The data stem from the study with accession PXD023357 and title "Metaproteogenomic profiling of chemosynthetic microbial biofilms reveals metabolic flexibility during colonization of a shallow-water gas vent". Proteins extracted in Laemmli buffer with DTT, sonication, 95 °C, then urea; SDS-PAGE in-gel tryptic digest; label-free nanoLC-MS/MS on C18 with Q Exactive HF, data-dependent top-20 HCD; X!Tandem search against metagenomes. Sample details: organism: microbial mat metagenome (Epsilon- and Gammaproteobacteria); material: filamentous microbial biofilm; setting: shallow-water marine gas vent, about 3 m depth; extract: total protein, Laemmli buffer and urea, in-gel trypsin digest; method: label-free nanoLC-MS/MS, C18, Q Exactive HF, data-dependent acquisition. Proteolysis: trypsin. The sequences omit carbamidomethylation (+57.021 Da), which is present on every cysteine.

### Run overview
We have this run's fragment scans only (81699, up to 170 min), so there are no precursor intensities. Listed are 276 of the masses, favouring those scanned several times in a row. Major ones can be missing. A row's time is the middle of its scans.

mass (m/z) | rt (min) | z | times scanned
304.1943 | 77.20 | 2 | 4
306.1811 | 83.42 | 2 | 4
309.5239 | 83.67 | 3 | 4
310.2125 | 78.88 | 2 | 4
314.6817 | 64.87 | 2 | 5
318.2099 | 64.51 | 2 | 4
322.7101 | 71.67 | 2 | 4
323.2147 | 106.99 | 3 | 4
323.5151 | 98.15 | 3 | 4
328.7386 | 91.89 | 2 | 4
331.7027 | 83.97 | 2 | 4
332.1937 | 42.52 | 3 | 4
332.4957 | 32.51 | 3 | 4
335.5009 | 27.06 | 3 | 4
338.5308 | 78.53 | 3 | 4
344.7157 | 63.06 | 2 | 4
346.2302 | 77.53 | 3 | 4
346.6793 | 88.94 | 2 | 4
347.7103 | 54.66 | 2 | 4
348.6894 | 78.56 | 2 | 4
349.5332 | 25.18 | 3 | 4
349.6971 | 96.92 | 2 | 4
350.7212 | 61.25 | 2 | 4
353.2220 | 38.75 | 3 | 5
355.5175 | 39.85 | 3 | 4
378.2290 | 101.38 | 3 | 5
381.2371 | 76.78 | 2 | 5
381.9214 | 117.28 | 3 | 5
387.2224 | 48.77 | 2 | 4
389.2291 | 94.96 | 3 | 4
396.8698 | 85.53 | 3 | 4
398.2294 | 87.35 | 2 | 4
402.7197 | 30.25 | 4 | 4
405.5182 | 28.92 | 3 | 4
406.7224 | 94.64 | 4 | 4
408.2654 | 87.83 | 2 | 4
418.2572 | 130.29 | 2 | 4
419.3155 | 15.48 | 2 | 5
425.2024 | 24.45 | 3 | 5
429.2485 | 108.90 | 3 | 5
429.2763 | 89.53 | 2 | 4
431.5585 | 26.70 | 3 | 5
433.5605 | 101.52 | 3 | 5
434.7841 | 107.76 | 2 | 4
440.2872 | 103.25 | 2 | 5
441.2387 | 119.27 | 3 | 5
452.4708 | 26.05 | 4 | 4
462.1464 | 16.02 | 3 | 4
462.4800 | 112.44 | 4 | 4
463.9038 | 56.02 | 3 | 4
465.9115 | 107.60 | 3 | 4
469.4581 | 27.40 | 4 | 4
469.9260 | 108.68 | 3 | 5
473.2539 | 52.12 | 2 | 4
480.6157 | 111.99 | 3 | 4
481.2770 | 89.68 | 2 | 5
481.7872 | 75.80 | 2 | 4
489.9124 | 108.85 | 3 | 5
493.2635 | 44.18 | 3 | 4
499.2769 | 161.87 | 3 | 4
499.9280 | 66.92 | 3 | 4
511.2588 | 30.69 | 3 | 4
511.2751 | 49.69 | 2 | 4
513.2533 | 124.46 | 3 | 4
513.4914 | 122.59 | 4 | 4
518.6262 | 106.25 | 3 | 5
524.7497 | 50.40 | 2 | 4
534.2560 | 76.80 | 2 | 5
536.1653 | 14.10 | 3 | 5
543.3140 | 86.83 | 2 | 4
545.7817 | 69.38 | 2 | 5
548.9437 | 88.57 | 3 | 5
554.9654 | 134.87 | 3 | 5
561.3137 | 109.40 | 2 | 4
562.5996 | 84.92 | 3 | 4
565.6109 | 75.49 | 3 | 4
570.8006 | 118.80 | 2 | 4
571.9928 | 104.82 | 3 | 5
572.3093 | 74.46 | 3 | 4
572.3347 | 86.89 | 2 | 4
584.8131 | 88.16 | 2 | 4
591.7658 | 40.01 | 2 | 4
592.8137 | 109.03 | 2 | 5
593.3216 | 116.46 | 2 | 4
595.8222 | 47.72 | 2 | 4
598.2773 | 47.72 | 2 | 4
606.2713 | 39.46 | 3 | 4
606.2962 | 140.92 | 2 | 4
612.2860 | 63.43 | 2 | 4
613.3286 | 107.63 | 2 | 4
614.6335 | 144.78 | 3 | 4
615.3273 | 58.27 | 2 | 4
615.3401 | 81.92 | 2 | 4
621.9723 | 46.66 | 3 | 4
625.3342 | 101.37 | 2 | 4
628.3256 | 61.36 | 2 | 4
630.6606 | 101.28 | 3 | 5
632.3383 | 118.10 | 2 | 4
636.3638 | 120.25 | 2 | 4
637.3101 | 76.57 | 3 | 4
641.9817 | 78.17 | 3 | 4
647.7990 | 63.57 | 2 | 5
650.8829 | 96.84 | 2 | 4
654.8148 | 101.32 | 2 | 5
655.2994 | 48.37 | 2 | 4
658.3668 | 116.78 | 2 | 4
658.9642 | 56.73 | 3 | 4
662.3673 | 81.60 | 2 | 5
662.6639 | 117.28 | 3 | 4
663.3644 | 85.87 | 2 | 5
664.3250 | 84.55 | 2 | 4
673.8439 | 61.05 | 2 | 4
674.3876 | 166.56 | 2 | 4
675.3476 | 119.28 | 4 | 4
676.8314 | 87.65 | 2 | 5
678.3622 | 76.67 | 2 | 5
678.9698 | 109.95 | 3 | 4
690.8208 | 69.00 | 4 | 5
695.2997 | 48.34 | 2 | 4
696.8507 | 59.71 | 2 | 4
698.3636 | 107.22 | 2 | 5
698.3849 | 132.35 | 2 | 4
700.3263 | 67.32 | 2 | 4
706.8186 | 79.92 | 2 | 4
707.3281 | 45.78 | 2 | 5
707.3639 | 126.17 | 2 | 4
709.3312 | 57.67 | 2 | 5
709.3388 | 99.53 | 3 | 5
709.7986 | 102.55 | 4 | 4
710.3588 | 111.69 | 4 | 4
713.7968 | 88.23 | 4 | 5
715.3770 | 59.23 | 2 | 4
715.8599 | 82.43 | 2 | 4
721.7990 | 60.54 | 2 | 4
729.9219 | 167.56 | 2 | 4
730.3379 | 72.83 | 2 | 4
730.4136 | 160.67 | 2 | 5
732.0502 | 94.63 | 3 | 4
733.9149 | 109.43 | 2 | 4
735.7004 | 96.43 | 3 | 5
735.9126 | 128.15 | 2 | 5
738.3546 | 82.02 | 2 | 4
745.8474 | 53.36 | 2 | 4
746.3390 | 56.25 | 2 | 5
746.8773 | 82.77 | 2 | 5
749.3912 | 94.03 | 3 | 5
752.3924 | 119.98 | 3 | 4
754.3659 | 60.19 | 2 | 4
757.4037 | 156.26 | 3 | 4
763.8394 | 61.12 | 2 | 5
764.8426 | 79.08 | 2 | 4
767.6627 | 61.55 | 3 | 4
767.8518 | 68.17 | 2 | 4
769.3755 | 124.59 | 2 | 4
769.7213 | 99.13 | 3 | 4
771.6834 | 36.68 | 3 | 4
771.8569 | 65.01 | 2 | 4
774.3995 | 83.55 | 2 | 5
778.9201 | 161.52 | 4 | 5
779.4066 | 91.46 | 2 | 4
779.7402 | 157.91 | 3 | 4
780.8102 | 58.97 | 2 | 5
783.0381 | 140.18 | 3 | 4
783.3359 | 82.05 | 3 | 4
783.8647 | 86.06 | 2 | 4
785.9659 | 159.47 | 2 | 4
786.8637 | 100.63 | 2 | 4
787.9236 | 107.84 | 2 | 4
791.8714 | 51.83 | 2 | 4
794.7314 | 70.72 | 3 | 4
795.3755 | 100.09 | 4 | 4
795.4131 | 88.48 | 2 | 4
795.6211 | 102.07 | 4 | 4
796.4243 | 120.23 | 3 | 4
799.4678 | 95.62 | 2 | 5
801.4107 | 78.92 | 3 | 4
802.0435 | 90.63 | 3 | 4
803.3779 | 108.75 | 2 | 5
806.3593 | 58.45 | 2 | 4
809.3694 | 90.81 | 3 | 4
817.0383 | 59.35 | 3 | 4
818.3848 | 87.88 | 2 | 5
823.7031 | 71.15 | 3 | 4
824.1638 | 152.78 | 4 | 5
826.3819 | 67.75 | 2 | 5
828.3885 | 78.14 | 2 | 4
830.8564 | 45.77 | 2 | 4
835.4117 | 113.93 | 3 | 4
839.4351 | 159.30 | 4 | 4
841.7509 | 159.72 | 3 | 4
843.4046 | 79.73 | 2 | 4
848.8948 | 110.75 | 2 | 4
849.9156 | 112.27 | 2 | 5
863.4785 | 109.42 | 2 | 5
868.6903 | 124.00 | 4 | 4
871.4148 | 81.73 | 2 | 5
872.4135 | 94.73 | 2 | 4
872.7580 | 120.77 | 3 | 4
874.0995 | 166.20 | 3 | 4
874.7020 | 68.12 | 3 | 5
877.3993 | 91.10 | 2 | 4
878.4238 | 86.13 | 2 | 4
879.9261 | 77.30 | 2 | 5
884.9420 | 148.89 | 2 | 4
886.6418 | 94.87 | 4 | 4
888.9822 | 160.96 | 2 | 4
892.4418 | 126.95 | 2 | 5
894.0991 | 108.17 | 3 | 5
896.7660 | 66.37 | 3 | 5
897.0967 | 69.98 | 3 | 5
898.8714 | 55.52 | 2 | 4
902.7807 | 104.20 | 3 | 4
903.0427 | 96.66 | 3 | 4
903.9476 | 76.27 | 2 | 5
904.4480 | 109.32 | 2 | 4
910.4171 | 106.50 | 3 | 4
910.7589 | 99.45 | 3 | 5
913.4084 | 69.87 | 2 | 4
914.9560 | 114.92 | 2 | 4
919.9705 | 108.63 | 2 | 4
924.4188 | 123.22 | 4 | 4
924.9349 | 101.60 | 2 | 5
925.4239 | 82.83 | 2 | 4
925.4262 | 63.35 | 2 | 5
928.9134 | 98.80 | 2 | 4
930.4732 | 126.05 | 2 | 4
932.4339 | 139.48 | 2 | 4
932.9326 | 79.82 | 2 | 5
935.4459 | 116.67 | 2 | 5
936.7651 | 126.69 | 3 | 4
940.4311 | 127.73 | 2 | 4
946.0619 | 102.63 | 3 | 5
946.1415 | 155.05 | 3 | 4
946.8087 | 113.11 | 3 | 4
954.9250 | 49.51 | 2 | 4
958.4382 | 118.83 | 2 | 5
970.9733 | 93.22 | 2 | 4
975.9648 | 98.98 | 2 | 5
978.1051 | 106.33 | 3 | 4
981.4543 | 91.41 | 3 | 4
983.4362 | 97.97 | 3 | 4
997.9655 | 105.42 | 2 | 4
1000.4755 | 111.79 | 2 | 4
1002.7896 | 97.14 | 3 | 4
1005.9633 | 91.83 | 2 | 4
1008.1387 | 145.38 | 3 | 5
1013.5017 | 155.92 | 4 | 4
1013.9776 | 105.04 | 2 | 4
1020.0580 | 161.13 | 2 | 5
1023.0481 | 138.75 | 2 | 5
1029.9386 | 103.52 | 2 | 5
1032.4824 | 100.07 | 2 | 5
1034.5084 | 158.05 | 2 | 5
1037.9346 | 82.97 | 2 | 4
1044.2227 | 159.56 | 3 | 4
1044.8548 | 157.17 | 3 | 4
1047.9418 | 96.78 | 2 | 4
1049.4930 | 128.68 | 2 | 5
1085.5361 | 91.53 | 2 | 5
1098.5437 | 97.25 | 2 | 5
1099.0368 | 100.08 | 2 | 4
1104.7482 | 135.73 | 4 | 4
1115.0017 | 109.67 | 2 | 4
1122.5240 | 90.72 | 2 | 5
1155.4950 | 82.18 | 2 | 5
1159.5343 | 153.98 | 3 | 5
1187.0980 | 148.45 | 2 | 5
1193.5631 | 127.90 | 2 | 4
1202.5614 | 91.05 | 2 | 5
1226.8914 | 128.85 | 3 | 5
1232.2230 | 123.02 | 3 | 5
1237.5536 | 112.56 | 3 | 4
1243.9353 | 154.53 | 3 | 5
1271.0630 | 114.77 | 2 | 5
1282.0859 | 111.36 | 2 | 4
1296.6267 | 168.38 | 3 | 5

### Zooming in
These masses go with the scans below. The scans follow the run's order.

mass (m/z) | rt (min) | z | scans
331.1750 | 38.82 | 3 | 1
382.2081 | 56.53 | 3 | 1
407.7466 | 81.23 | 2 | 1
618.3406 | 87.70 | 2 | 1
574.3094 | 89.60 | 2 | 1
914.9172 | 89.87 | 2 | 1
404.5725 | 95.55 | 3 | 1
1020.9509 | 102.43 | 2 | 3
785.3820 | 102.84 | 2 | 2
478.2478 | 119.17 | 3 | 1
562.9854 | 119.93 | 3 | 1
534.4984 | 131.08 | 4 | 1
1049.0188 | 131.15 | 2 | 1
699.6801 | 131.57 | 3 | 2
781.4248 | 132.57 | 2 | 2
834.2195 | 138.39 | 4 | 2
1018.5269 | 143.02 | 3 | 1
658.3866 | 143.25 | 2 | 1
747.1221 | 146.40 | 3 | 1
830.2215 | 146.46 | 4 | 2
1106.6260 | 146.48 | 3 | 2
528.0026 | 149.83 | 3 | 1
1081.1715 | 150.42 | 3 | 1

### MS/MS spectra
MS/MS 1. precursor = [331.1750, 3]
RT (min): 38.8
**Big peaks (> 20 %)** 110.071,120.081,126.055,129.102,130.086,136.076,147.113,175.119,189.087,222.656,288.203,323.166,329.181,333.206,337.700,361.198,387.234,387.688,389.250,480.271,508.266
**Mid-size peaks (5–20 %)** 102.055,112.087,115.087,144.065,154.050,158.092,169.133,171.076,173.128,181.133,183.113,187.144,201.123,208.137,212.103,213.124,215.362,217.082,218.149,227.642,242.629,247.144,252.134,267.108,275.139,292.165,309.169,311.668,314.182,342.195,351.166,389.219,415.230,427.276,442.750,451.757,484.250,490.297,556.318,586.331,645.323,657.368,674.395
Explained peaks: 147.113 -> y1; 218.149 -> y2; 484.250 -> y4; 242.629 -> y4^2+; 361.198 -> b3; 508.266 -> b4; 645.323 -> b5; 323.166 -> b5^2+; 387.688 -> b6^2+; 129.102 -> y1-18; 130.086 -> y1-17; 201.123 -> y2-17; 329.181 -> y3-18; 333.206 -> a3; 480.271 -> a4; 102.055 -> Imm-E; 110.071 -> Imm-H; 112.087 -> Imm-R-17; 120.081 -> Imm-F
Best hit: RGFFHEAK 0.95

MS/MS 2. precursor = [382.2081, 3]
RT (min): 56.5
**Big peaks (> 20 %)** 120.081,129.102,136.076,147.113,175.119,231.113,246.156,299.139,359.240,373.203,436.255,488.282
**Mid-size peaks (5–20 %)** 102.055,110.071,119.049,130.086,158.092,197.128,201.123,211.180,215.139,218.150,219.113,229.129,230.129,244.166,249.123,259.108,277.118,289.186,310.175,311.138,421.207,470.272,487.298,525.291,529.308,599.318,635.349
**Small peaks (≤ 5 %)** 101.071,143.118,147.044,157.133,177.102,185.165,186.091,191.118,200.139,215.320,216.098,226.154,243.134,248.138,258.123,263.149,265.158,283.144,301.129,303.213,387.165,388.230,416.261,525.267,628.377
Explained peaks: 147.113 -> y1; 310.175 -> y2; 525.267 -> y4; 129.102 -> y1-18; 130.086 -> y1-17; 421.207 -> y3-17; 101.071 -> Imm-Q; 136.076 -> Imm-Y
Best hit: VKLDYSQYK as its M+1 isotope 0.55

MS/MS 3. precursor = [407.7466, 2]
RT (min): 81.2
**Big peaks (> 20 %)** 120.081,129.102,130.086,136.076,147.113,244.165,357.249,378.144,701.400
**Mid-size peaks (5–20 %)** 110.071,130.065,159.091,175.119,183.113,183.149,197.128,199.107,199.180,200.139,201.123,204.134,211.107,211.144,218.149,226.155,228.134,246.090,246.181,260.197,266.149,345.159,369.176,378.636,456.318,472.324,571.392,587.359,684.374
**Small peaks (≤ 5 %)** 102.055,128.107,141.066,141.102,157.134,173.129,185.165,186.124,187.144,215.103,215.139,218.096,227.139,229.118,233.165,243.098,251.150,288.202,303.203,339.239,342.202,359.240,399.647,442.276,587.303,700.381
Explained peaks: 147.113 -> y1; 260.197 -> y2; 357.249 -> y3; 456.318 -> y4; 587.359 -> y5; 701.400 -> y6; 228.134 -> b2; 129.102 -> y1-18; 130.086 -> y1-17; 339.239 -> y3-18; 684.374 -> y6-17; 211.107 -> b2-17; 200.139 -> a2; 345.159 -> NMV internal
Best hit: INMVPLK 0.98

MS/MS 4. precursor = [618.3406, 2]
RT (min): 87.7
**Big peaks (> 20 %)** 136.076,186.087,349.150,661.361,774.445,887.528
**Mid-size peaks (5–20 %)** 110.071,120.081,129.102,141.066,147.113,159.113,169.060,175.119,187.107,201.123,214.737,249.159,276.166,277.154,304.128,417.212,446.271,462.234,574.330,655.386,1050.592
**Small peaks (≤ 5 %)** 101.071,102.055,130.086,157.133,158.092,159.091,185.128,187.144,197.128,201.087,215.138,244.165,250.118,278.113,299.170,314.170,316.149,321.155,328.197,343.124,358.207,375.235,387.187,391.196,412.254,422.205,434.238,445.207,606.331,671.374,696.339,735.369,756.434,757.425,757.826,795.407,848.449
Explained peaks: 175.119 -> y1; 276.166 -> y2; 375.235 -> y3; 446.271 -> y4; 574.330 -> y5; 661.361 -> y6; 774.445 -> y7; 887.528 -> y8; 1050.592 -> y9; 186.087 -> b2; 349.150 -> b3; 462.234 -> b4; 358.207 -> y3-17; 756.434 -> y7-18; 757.425 -> y7-17; 169.060 -> b2-17; 445.207 -> b4-17; 158.092 -> a2; 321.155 -> a3; 434.238 -> a4; 201.123 -> LS internal; 249.159 -> YI-28 internal; 250.118 -> NY-28 internal; 277.154 -> YI internal; 278.113 -> NY internal; 299.170 -> QAV internal; 391.196 -> NYI internal; 101.071 -> Imm-Q; 136.076 -> Imm-Y
Best hit: ANYILSQAVTR 0.99

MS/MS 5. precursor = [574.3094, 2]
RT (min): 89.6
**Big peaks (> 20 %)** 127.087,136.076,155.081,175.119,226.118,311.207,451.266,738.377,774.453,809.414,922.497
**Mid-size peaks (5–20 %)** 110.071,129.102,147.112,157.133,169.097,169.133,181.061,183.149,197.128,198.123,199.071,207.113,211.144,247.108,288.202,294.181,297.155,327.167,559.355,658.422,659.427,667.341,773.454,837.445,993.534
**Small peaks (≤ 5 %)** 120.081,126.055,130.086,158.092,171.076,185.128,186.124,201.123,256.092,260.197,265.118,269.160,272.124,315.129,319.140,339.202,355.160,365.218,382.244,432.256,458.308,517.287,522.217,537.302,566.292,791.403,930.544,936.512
Explained peaks: 175.119 -> y1; 288.202 -> y2; 451.266 -> y3; 566.292 -> y4; 667.341 -> y5; 738.377 -> y6; 809.414 -> y7; 922.497 -> y8; 993.534 -> y9; 155.081 -> b2; 226.118 -> b3; 339.202 -> b4; 158.092 -> y1-17; 791.403 -> y7-18; 127.087 -> a2; 198.123 -> a3; 311.207 -> a4; 157.133 -> AI-28 internal; 169.097 -> PA internal; 185.128 -> AI internal; 136.076 -> Imm-Y
Best hit: GPAIAATDYIR 0.99

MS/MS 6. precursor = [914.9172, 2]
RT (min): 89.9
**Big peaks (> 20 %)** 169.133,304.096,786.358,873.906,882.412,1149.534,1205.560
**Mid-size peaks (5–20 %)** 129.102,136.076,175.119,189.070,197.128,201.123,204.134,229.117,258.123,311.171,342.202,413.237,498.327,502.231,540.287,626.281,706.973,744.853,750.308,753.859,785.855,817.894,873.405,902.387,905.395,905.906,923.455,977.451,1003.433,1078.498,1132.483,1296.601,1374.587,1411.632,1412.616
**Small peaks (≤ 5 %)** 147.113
Explained peaks: no ion series assigned
Best hit: no reliable match

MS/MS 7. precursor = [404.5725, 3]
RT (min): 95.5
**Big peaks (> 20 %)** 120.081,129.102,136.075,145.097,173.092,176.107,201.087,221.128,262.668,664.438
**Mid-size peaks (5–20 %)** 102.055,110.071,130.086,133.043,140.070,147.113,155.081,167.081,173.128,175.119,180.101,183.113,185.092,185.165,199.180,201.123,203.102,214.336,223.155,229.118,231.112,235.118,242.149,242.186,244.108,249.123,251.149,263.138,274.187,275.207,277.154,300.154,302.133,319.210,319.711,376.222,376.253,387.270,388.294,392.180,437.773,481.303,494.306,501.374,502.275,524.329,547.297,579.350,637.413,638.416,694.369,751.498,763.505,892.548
Explained peaks: 147.113 -> y1; 275.207 -> y2; 388.294 -> y3; 501.374 -> y4; 664.438 -> y5; 763.505 -> y6; 892.548 -> y7; 249.123 -> b2; 129.102 -> y1-18; 130.086 -> y1-17; 437.773 -> y7-18^2+; 231.112 -> b2-18; 221.128 -> a2; 300.154 -> AEV internal; 302.133 -> TAE internal; 376.222 -> VYI internal; 392.180 -> EVY internal; 102.055 -> Imm-E; 120.081 -> Imm-F; 136.075 -> Imm-Y
Best hit: FTAEVYILKK 0.99

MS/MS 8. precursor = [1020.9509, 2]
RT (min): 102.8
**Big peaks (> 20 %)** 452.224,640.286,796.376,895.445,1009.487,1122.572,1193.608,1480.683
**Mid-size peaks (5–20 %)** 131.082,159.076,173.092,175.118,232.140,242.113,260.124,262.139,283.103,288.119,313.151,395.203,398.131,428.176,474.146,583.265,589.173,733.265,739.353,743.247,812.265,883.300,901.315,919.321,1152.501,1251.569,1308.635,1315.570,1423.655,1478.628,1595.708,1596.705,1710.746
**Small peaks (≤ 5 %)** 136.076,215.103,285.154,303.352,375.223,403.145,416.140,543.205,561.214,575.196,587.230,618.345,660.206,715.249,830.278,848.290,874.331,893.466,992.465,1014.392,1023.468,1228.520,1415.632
Explained peaks: no ion series assigned
Best hit: unknown

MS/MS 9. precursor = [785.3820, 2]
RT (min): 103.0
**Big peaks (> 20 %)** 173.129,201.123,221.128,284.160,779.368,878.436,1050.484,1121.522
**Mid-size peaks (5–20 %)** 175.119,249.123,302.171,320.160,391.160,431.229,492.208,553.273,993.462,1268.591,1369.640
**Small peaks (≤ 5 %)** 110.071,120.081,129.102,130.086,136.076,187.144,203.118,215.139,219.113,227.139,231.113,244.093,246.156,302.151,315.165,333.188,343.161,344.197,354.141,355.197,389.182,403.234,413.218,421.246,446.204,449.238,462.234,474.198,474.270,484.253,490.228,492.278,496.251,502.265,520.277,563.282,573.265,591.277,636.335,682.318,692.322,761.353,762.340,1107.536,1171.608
Explained peaks: 175.119 -> y1; 246.156 -> y2; 333.188 -> y3; 496.251 -> y4; 553.273 -> y5; 682.318 -> y6; 779.368 -> y7; 878.436 -> y8; 993.462 -> y9; 1050.484 -> y10; 1121.522 -> y11; 1268.591 -> y12; 1369.640 -> y13; 201.123 -> b2; 302.171 -> b3; 449.238 -> b4; 520.277 -> b5; 692.322 -> b7; 761.353 -> y7-18; 762.340 -> y7-17; 284.160 -> b3-18; 431.229 -> b4-18; 502.265 -> b5-18; 173.129 -> a2; 421.246 -> a4; 492.278 -> a5; 187.144 -> LT-28 internal; 215.139 -> LT internal; 219.113 -> FA internal; 221.128 -> TF-28 internal; 231.113 -> TF-18 internal; 244.093 -> AGD internal; 249.123 -> TF internal; 302.151 -> TFA-18 internal; 320.160 -> TFA internal; 343.161 -> AGDV internal; 391.160 -> FAGD internal; 120.081 -> Imm-F; 136.076 -> Imm-Y
Best hit: SLTFAGDVPEGYSAR 0.99

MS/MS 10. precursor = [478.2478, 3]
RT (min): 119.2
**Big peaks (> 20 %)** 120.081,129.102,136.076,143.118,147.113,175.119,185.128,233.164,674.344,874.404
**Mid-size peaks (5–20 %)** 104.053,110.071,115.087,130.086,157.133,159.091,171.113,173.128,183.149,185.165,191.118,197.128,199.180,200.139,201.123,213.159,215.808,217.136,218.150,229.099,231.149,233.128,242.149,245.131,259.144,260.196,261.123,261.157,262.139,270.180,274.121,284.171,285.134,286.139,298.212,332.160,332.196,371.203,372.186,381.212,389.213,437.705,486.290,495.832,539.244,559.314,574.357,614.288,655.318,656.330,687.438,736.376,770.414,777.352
Explained peaks: 147.113 -> y1; 261.157 -> y2; 389.213 -> y3; 559.314 -> y5; 674.344 -> y6; 274.121 -> b3; 874.404 -> b9; 129.102 -> y1-18; 130.086 -> y1-17; 371.203 -> y3-18; 372.186 -> y3-17; 656.330 -> y6-18; 115.087 -> a2; 242.149 -> AGL internal; 286.139 -> GLD internal; 104.053 -> Imm-M
Best hit: AAMLMAGLDGIQNK 0.90

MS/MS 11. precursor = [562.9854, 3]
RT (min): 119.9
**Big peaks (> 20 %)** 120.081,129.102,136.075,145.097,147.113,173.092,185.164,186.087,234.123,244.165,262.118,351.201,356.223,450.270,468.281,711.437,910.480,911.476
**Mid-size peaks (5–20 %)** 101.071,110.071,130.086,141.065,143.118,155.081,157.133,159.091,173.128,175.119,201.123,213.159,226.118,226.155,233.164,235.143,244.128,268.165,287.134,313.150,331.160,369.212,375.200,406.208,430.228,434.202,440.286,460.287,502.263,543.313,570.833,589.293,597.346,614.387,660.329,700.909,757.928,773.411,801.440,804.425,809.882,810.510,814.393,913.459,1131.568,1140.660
Explained peaks: 147.113 -> y1; 244.165 -> y2; 614.387 -> y6; 711.437 -> y7; 356.223 -> y7^2+; 810.510 -> y8; 1140.660 -> y11; 570.833 -> y11^2+; 700.909 -> y13^2+; 757.928 -> y14^2+; 173.092 -> b2; 287.134 -> b3; 434.202 -> b4; 129.102 -> y1-18; 130.086 -> y1-17; 226.155 -> y2-18; 155.081 -> b2-18; 145.097 -> a2; 406.208 -> a4; 268.165 -> PGI internal; 313.150 -> SDK-18 internal; 331.160 -> SDK internal; 369.212 -> PGIT internal; 375.200 -> NFI internal; 430.228 -> SDKV internal; 468.281 -> PGITV internal; 120.081 -> Imm-F
Best hit: TANFISDKVPGITVPK 0.99

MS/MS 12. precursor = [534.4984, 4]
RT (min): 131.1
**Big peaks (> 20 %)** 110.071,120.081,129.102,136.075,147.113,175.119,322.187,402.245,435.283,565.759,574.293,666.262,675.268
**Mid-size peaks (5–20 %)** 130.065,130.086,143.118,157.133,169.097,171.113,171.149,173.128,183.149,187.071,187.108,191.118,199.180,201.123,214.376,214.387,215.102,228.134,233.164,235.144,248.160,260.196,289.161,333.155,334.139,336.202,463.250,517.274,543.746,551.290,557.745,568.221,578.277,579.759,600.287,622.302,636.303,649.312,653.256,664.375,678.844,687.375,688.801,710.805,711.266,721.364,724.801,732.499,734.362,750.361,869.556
Explained peaks: 175.119 -> y1; 289.161 -> y2; 402.245 -> y3; 517.274 -> y4; 574.293 -> y5; 687.375 -> y6; 215.102 -> b2; 675.268 -> b12^2+; 724.801 -> b13^2+; 666.262 -> b12-18^2+; 187.108 -> a2; 110.071 -> Imm-H; 120.081 -> Imm-F
Best hit: VDVFTPEDHVGDVIGDLNR plus a calcium ion in place of two protons (+37.947 Da), site not determined 0.40

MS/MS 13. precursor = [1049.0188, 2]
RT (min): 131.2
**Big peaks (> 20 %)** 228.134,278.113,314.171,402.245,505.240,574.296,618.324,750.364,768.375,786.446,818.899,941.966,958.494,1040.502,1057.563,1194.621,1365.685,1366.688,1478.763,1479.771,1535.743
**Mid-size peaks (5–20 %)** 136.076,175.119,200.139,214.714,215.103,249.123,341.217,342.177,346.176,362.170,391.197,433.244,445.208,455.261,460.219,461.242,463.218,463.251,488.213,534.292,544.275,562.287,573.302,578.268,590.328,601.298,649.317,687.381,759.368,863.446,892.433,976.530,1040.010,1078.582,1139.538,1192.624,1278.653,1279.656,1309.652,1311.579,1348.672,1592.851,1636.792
Explained peaks: 175.119 -> y1; 402.245 -> y3; 574.296 -> y5; 687.381 -> y6; 786.446 -> y7; 958.494 -> y9; 1057.563 -> y10; 1194.621 -> y11; 1309.652 -> y12; 1535.743 -> y14; 768.375 -> y14^2+; 1636.792 -> y15; 818.899 -> y15^2+; 892.433 -> y16^2+; 941.966 -> y17^2+; 215.103 -> b2; 314.171 -> b3; 461.242 -> b4; 562.287 -> b5; 1139.538 -> b10; 1311.579 -> b12; 759.368 -> y14-18^2+; 544.275 -> b5-18; 433.244 -> a4; 534.292 -> a5; 1040.010 -> precursor-18^2+; 1040.502 -> precursor-17^2+; 200.139 -> LN-28 internal; 228.134 -> LN internal; 249.123 -> FT internal; 346.176 -> FTP internal; 362.170 -> DVF internal; 463.218 -> DVFT internal
Best hit: VDVFTPEDHVGDVIGDLNR 0.99

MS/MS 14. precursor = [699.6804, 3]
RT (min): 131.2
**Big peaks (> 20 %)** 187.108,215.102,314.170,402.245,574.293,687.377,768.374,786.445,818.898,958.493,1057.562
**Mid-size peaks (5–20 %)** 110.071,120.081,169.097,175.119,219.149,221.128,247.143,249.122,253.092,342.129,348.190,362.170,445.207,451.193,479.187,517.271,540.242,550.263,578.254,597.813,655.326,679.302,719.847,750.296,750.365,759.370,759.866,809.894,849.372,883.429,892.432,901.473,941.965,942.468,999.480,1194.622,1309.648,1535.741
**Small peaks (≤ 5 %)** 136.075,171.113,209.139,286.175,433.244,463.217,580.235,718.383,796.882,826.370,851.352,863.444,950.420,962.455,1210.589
The same neutral mass as scan 13, at another charge and at about the same time. Recurring here: that scan's y10, y11, y12, y14, y14^2+, y15^2+, y16^2+ and y17^2+.
Explained peaks: 175.119 -> y1; 402.245 -> y3; 517.271 -> y4; 574.293 -> y5; 687.377 -> y6; 786.445 -> y7; 901.473 -> y8; 958.493 -> y9; 1057.562 -> y10; 1194.622 -> y11; 597.813 -> y11^2+; 1309.648 -> y12; 655.326 -> y12^2+; 719.847 -> y13^2+; 1535.741 -> y14; 768.374 -> y14^2+; 818.898 -> y15^2+; 892.432 -> y16^2+; 941.965 -> y17^2+; 999.480 -> y18^2+; 215.102 -> b2; 314.170 -> b3; 759.370 -> y14-18^2+; 759.866 -> y14-17^2+; 809.894 -> y15-18^2+; 883.429 -> y16-18^2+; 187.108 -> a2; 286.175 -> a3; 171.113 -> IG internal; 219.149 -> VF-28 internal; 221.128 -> FT-28 internal; 247.143 -> VF internal; 249.122 -> FT internal; 253.092 -> DH internal; 342.129 -> PED internal; 348.190 -> VFT internal; 362.170 -> DVF internal; 463.217 -> DVFT internal; 479.187 -> PEDH internal; 578.254 -> PEDHV internal; 110.071 -> Imm-H; 120.081 -> Imm-F; 942.468 -> y17^2+ iso1
Best hit: VDVFTPEDHVGDVIGDLNR 0.99

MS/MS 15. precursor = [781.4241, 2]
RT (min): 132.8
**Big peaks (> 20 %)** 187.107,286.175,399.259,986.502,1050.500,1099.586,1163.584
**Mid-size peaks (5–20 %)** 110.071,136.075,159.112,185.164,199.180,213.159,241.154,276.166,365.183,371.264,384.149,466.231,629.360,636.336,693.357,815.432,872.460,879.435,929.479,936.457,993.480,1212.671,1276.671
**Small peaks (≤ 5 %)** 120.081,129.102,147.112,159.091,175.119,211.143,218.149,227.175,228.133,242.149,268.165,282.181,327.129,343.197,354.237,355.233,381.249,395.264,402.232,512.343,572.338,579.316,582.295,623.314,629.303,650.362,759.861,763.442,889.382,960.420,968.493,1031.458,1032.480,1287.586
Explained peaks: 147.112 -> y1; 218.149 -> y2; 365.183 -> y3; 466.231 -> y4; 579.316 -> y5; 636.336 -> y6; 693.357 -> y7; 879.435 -> y8; 936.457 -> y9; 993.480 -> y10; 1050.500 -> y11; 1163.584 -> y12; 582.295 -> y12^2+; 1276.671 -> y13; 187.107 -> b2; 286.175 -> b3; 399.259 -> b4; 512.343 -> b5; 129.102 -> y1-18; 402.232 -> y4-64; 572.338 -> y6-64; 629.360 -> y7-64; 872.460 -> y9-64; 929.479 -> y10-64; 986.502 -> y11-64; 1032.480 -> y11-18; 1099.586 -> y12-64; 1212.671 -> y13-64; 268.165 -> b3-18; 381.249 -> b4-18; 159.112 -> a2; 371.264 -> a4; 185.164 -> VI-28 internal; 199.180 -> II-28 internal; 213.159 -> VI internal; 227.175 -> II internal; 228.133 -> IGG internal; 159.091 -> Imm-W
Best hit: SVVIIGGGWGGLTM[Oxidation]AK 0.99

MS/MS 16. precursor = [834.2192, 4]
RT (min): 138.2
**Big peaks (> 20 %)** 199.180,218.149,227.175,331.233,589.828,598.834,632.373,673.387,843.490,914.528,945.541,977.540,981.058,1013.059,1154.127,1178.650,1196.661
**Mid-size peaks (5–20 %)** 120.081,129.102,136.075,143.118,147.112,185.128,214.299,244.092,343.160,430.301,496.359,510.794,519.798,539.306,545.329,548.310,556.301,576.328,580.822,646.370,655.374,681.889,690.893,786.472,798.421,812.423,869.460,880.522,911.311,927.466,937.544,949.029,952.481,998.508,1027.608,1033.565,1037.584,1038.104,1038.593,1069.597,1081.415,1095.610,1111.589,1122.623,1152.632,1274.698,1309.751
Explained peaks: 147.112 -> y1; 218.149 -> y2; 331.233 -> y3; 430.301 -> y4; 545.329 -> y5; 673.387 -> y6; 786.472 -> y7; 843.490 -> y8; 914.528 -> y9; 1027.608 -> y10; 949.029 -> y18^2+; 977.540 -> y19^2+; 1013.059 -> y20^2+; 1069.597 -> y21^2+; 227.175 -> b2; 496.359 -> b4; 880.522 -> b8; 937.544 -> b9; 1038.593 -> b10; 519.798 -> b10^2+; 1095.610 -> b11; 548.310 -> b11^2+; 1196.661 -> b12; 598.834 -> b12^2+; 1309.751 -> b13; 655.374 -> b13^2+; 690.893 -> b14^2+; 1154.127 -> b23^2+; 1274.698 -> b26^2+; 129.102 -> y1-18; 945.541 -> y19-64^2+; 981.058 -> y20-64^2+; 510.794 -> b10-18^2+; 539.306 -> b11-18^2+; 1178.650 -> b12-18; 589.828 -> b12-18^2+; 646.370 -> b13-18^2+; 681.889 -> b14-18^2+; 199.180 -> a2; 185.128 -> IA internal; 244.092 -> QD internal; 343.160 -> QDV internal
Best hit: IILRPASEGTGTIAGGAM[Oxidation]RPVLELAGIQDVIAK 0.99

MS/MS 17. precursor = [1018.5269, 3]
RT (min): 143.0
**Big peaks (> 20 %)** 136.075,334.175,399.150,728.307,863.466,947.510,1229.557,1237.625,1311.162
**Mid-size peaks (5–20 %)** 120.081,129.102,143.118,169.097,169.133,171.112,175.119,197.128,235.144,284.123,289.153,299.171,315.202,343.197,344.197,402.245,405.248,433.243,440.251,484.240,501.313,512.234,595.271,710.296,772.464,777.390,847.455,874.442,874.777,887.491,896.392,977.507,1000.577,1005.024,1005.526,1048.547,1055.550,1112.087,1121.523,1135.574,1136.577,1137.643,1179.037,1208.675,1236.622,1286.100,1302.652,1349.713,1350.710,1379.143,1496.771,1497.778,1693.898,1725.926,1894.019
Explained peaks: 175.119 -> y1; 402.245 -> y3; 501.313 -> y4; 772.464 -> y7; 887.491 -> y8; 1000.577 -> y9; 1137.643 -> y10; 1208.675 -> y11; 1725.926 -> y16; 863.466 -> y16^2+; 1894.019 -> y18; 947.510 -> y18^2+; 1005.024 -> y19^2+; 1055.550 -> y20^2+; 1112.087 -> y21^2+; 1311.162 -> y25^2+; 171.112 -> b2; 334.175 -> b3; 433.243 -> b4; 1302.652 -> y25-17^2+; 143.118 -> a2; 405.248 -> a4; 169.097 -> PA internal; 169.133 -> VP-28 internal; 197.128 -> VP internal; 284.123 -> PAD internal; 399.150 -> PADD internal; 512.234 -> PADDL internal; 120.081 -> Imm-F; 136.075 -> Imm-Y; 1005.526 -> y19^2+ iso1
Best hit: AVYVPADDLTDPAPATTFAHLDATVVLNR 0.99

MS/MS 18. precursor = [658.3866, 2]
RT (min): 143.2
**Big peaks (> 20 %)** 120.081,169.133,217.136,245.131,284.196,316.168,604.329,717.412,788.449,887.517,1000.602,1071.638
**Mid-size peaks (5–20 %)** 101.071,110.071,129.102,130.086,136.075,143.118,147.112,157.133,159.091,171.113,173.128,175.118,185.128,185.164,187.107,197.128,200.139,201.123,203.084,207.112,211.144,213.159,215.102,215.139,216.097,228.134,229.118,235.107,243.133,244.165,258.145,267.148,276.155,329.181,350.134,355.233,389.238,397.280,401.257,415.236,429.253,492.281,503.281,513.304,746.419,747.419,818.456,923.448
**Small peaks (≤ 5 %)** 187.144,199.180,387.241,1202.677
Explained peaks: 147.112 -> y1; 276.155 -> y2; 389.238 -> y3; 503.281 -> y4; 604.329 -> y5; 717.412 -> y6; 788.449 -> y7; 887.517 -> y8; 1000.602 -> y9; 1071.638 -> y10; 1202.677 -> y11; 245.131 -> b2; 316.168 -> b3; 429.253 -> b4; 129.102 -> y1-18; 130.086 -> y1-17; 258.145 -> y2-18; 217.136 -> a2; 401.257 -> a4; 143.118 -> VA-28 internal; 157.133 -> AL-28 internal; 171.113 -> VA internal; 185.128 -> AL internal; 185.164 -> LV-28 internal; 187.144 -> LT-28 internal; 197.128 -> LT-18 internal; 200.139 -> NL-28 internal; 203.084 -> MA internal; 213.159 -> LV internal; 215.139 -> LT internal; 216.097 -> TN internal; 228.134 -> NL internal; 243.133 -> LE internal; 284.196 -> ALV internal; 329.181 -> LTN internal; 355.233 -> ALVA internal; 397.280 -> LVAL internal; 415.236 -> MALV internal
Best hit: LMALVALTNLEK 0.99

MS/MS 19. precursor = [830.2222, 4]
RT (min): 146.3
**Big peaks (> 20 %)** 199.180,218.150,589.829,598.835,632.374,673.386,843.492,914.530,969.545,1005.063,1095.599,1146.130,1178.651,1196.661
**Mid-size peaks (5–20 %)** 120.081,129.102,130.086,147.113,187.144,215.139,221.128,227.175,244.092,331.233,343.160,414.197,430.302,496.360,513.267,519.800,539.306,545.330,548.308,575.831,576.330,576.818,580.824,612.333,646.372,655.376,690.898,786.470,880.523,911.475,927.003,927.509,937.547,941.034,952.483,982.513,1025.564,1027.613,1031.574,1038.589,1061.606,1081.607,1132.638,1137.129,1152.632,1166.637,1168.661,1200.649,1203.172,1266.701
Compared with scan 16, the neutral mass is about 15.99 Da lighter. Shared peaks include that scan's y3, y4, y5, y6, y7, y8, y9 and y10. Moved by the same mass, divided by the ion's charge: scan 16's b23^2+ to 1146.130, b26^2+ to 1266.701, y18^2+ to 941.034, y19^2+ to 969.545, y20^2+ to 1005.063.
Explained peaks: 147.113 -> y1; 218.150 -> y2; 331.233 -> y3; 430.302 -> y4; 545.330 -> y5; 673.386 -> y6; 786.470 -> y7; 843.492 -> y8; 914.530 -> y9; 1027.613 -> y10; 941.034 -> y18^2+; 969.545 -> y19^2+; 1005.063 -> y20^2+; 1061.606 -> y21^2+; 227.175 -> b2; 496.360 -> b4; 880.523 -> b8; 937.547 -> b9; 1038.589 -> b10; 519.800 -> b10^2+; 548.308 -> b11^2+; 1196.661 -> b12; 598.835 -> b12^2+; 655.376 -> b13^2+; 690.898 -> b14^2+; 927.003 -> b19^2+; 1081.607 -> b22^2+; 1146.130 -> b23^2+; 1266.701 -> b26^2+; 129.102 -> y1-18; 130.086 -> y1-17; 539.306 -> b11-18^2+; 1178.651 -> b12-18; 589.829 -> b12-18^2+; 646.372 -> b13-18^2+; 1137.129 -> b23-18^2+; 199.180 -> a2; 1168.661 -> a12; 187.144 -> TI-28 internal; 215.139 -> TI internal; 244.092 -> QD internal; 343.160 -> QDV internal; 414.197 -> GIQD internal; 927.509 -> b19^2+ iso1
Best hit: IILRPASEGTGTIAGGAMRPVLELAGIQDVIAK 0.99

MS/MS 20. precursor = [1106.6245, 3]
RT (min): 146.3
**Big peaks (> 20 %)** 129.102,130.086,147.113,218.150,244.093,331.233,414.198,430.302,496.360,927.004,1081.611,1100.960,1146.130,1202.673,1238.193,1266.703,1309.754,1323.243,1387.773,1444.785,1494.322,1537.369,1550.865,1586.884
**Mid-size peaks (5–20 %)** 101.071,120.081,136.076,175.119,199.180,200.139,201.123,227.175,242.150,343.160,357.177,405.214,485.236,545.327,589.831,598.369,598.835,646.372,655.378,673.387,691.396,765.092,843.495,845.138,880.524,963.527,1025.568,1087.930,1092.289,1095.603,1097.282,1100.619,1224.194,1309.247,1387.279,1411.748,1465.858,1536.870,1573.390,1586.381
The same neutral mass as scan 19, at another charge and at about the same time. Recurring here: that scan's b26^2+, y1, y2, y3, y4, y5, y6 and y8.
Explained peaks: 147.113 -> y1; 218.150 -> y2; 331.233 -> y3; 430.302 -> y4; 545.327 -> y5; 673.387 -> y6; 843.495 -> y8; 1465.858 -> y14; 1411.748 -> y29^2+; 227.175 -> b2; 496.360 -> b4; 880.524 -> b8; 598.835 -> b12^2+; 1309.754 -> b13; 655.378 -> b13^2+; 927.004 -> b19^2+; 1081.611 -> b22^2+; 1146.130 -> b23^2+; 1202.673 -> b24^2+; 1238.193 -> b25^2+; 1266.703 -> b26^2+; 1323.243 -> b27^2+; 1387.279 -> b28^2+; 1444.785 -> b29^2+; 1494.322 -> b30^2+; 1550.865 -> b31^2+; 1586.381 -> b32^2+; 129.102 -> y1-18; 130.086 -> y1-17; 200.139 -> y2-18; 201.123 -> y2-17; 589.831 -> b12-18^2+; 646.372 -> b13-18^2+; 199.180 -> a2; 1100.619 -> precursor-18^3+; 242.150 -> IQ internal; 244.093 -> QD internal; 343.160 -> QDV internal; 357.177 -> IQD internal; 414.198 -> GIQD internal; 101.071 -> Imm-Q; 1100.960 -> precursor-18^3+ iso1; 1387.773 -> b28^2+ iso1; 1586.884 -> b32^2+ iso1
Best hit: IILRPASEGTGTIAGGAMRPVLELAGIQDVIAK 0.99

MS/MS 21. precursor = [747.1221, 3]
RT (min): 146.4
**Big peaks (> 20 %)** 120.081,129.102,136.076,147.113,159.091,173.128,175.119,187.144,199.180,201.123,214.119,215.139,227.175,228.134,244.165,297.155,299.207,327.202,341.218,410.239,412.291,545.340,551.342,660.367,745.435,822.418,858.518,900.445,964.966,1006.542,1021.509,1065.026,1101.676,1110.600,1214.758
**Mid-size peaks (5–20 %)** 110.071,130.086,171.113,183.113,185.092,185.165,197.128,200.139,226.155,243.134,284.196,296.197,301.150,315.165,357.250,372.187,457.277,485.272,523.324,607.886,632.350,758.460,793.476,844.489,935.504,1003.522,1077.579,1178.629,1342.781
Explained peaks: 147.113 -> y1; 244.165 -> y2; 357.250 -> y3; 1101.676 -> y10; 551.342 -> y10^2+; 1214.758 -> y11; 607.886 -> y11^2+; 793.476 -> y16^2+; 227.175 -> b2; 284.196 -> b3; 341.218 -> b4; 129.102 -> y1-18; 130.086 -> y1-17; 226.155 -> y2-18; 523.324 -> b6-18; 199.180 -> a2; 214.119 -> GGV internal; 228.134 -> LGG internal; 301.150 -> SGGV internal; 315.165 -> GGVT internal; 327.202 -> LGGV internal; 632.350 -> PNIHAV internal; 110.071 -> Imm-H
Best hit: LLGGVTIASGGVLPNIHAVLLPK 0.90

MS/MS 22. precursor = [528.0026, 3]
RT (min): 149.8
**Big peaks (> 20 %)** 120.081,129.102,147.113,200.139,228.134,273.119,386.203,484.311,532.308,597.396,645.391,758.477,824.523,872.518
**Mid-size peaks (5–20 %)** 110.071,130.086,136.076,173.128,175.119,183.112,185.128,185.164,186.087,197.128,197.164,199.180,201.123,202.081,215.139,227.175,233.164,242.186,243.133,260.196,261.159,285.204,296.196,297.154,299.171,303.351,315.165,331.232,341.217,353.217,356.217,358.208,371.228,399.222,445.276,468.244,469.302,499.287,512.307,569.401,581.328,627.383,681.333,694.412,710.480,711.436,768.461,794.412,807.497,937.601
Explained peaks: 147.113 -> y1; 260.196 -> y2; 331.232 -> y3; 445.276 -> y4; 532.308 -> y5; 645.391 -> y6; 758.477 -> y7; 872.518 -> y8; 242.186 -> b2; 371.228 -> b3; 484.311 -> b4; 597.396 -> b5; 710.480 -> b6; 824.523 -> b7; 937.601 -> b8; 469.302 -> b8^2+; 129.102 -> y1-18; 130.086 -> y1-17; 627.383 -> y6-18; 353.217 -> b3-18; 807.497 -> b7-17; 569.401 -> a5; 173.128 -> LS-28 internal; 183.112 -> LS-18 internal; 185.128 -> AI internal; 186.087 -> NA internal; 199.180 -> IL-28 internal; 200.139 -> IN-28 internal; 201.123 -> LS internal; 202.081 -> SN internal; 215.139 -> EI-28 internal; 227.175 -> IL internal; 228.134 -> IN internal; 243.133 -> EI internal; 273.119 -> SNA internal; 297.154 -> LSN-18 internal; 299.171 -> NAI internal; 315.165 -> LSN internal; 341.217 -> LIN internal; 356.217 -> EIL internal; 386.203 -> LSNA internal
Best hit: LKEILINLLSNAIK 0.50 / IKEILINLLSNAIK 0.50
These differ only by I and L, which have the same mass.

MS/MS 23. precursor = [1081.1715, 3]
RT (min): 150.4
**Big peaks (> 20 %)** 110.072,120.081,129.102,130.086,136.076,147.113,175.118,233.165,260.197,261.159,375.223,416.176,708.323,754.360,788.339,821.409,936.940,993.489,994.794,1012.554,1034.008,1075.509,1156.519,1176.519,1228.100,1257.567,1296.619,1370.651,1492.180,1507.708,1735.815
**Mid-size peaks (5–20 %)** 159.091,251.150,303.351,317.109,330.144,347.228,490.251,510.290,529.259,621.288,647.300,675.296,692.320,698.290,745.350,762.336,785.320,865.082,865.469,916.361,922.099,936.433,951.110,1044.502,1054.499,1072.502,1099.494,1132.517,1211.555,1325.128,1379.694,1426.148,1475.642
Explained peaks: 147.113 -> y1; 260.197 -> y2; 347.228 -> y3; 510.290 -> y4; 865.469 -> y7; 1012.554 -> y8; 1132.517 -> y19^2+; 317.109 -> b3; 416.176 -> b4; 529.259 -> b5; 692.320 -> b6; 129.102 -> y1-18; 130.086 -> y1-17; 675.296 -> b6-17; 120.081 -> Imm-F; 136.076 -> Imm-Y
Best hit: SDNVLYPSTPM[Oxidation]DALYDDSDIFNLQYSLK as its M+1 isotope 0.45 / SDNVLYPSTPM[Oxidation]DAIYDDSDIFNLQYSLK as its M+1 isotope 0.45
These differ only by I and L, which have the same mass.

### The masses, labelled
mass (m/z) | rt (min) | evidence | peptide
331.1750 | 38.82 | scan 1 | RGFFHEAK
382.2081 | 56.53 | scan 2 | VKLDYSQYK as its M+1 isotope (uncertain)
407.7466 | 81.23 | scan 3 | INMVPLK
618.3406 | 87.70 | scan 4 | ANYILSQAVTR
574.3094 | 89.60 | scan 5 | GPAIAATDYIR
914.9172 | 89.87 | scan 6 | unknown
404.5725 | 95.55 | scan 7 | FTAEVYILKK
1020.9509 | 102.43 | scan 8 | unknown
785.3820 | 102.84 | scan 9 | SLTFAGDVPEGYSAR
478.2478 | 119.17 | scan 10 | AAMLMAGLDGIQNK
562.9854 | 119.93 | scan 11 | TANFISDKVPGITVPK
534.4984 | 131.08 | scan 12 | VDVFTPEDHVGDVIGDLNR with a calcium ion in place of two protons (+37.947 Da); the site is not settled (only a guess)
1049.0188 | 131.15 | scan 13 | VDVFTPEDHVGDVIGDLNR
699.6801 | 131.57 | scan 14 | VDVFTPEDHVGDVIGDLNR
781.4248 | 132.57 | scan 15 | SVVIIGGGWGGLTM[Oxidation]AK
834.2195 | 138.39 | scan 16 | IILRPASEGTGTIAGGAM[Oxidation]RPVLELAGIQDVIAK
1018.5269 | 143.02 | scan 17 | AVYVPADDLTDPAPATTFAHLDATVVLNR
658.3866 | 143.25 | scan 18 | LMALVALTNLEK
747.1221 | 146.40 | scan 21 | LLGGVTIASGGVLPNIHAVLLPK
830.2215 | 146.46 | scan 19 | IILRPASEGTGTIAGGAMRPVLELAGIQDVIAK
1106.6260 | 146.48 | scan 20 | IILRPASEGTGTIAGGAMRPVLELAGIQDVIAK
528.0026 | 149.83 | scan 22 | LKEILINLLSNAIK (I or L uncertain)
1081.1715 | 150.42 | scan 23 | SDNVLYPSTPM[Oxidation]DALYDDSDIFNLQYSLK as its M+1 isotope (I or L uncertain)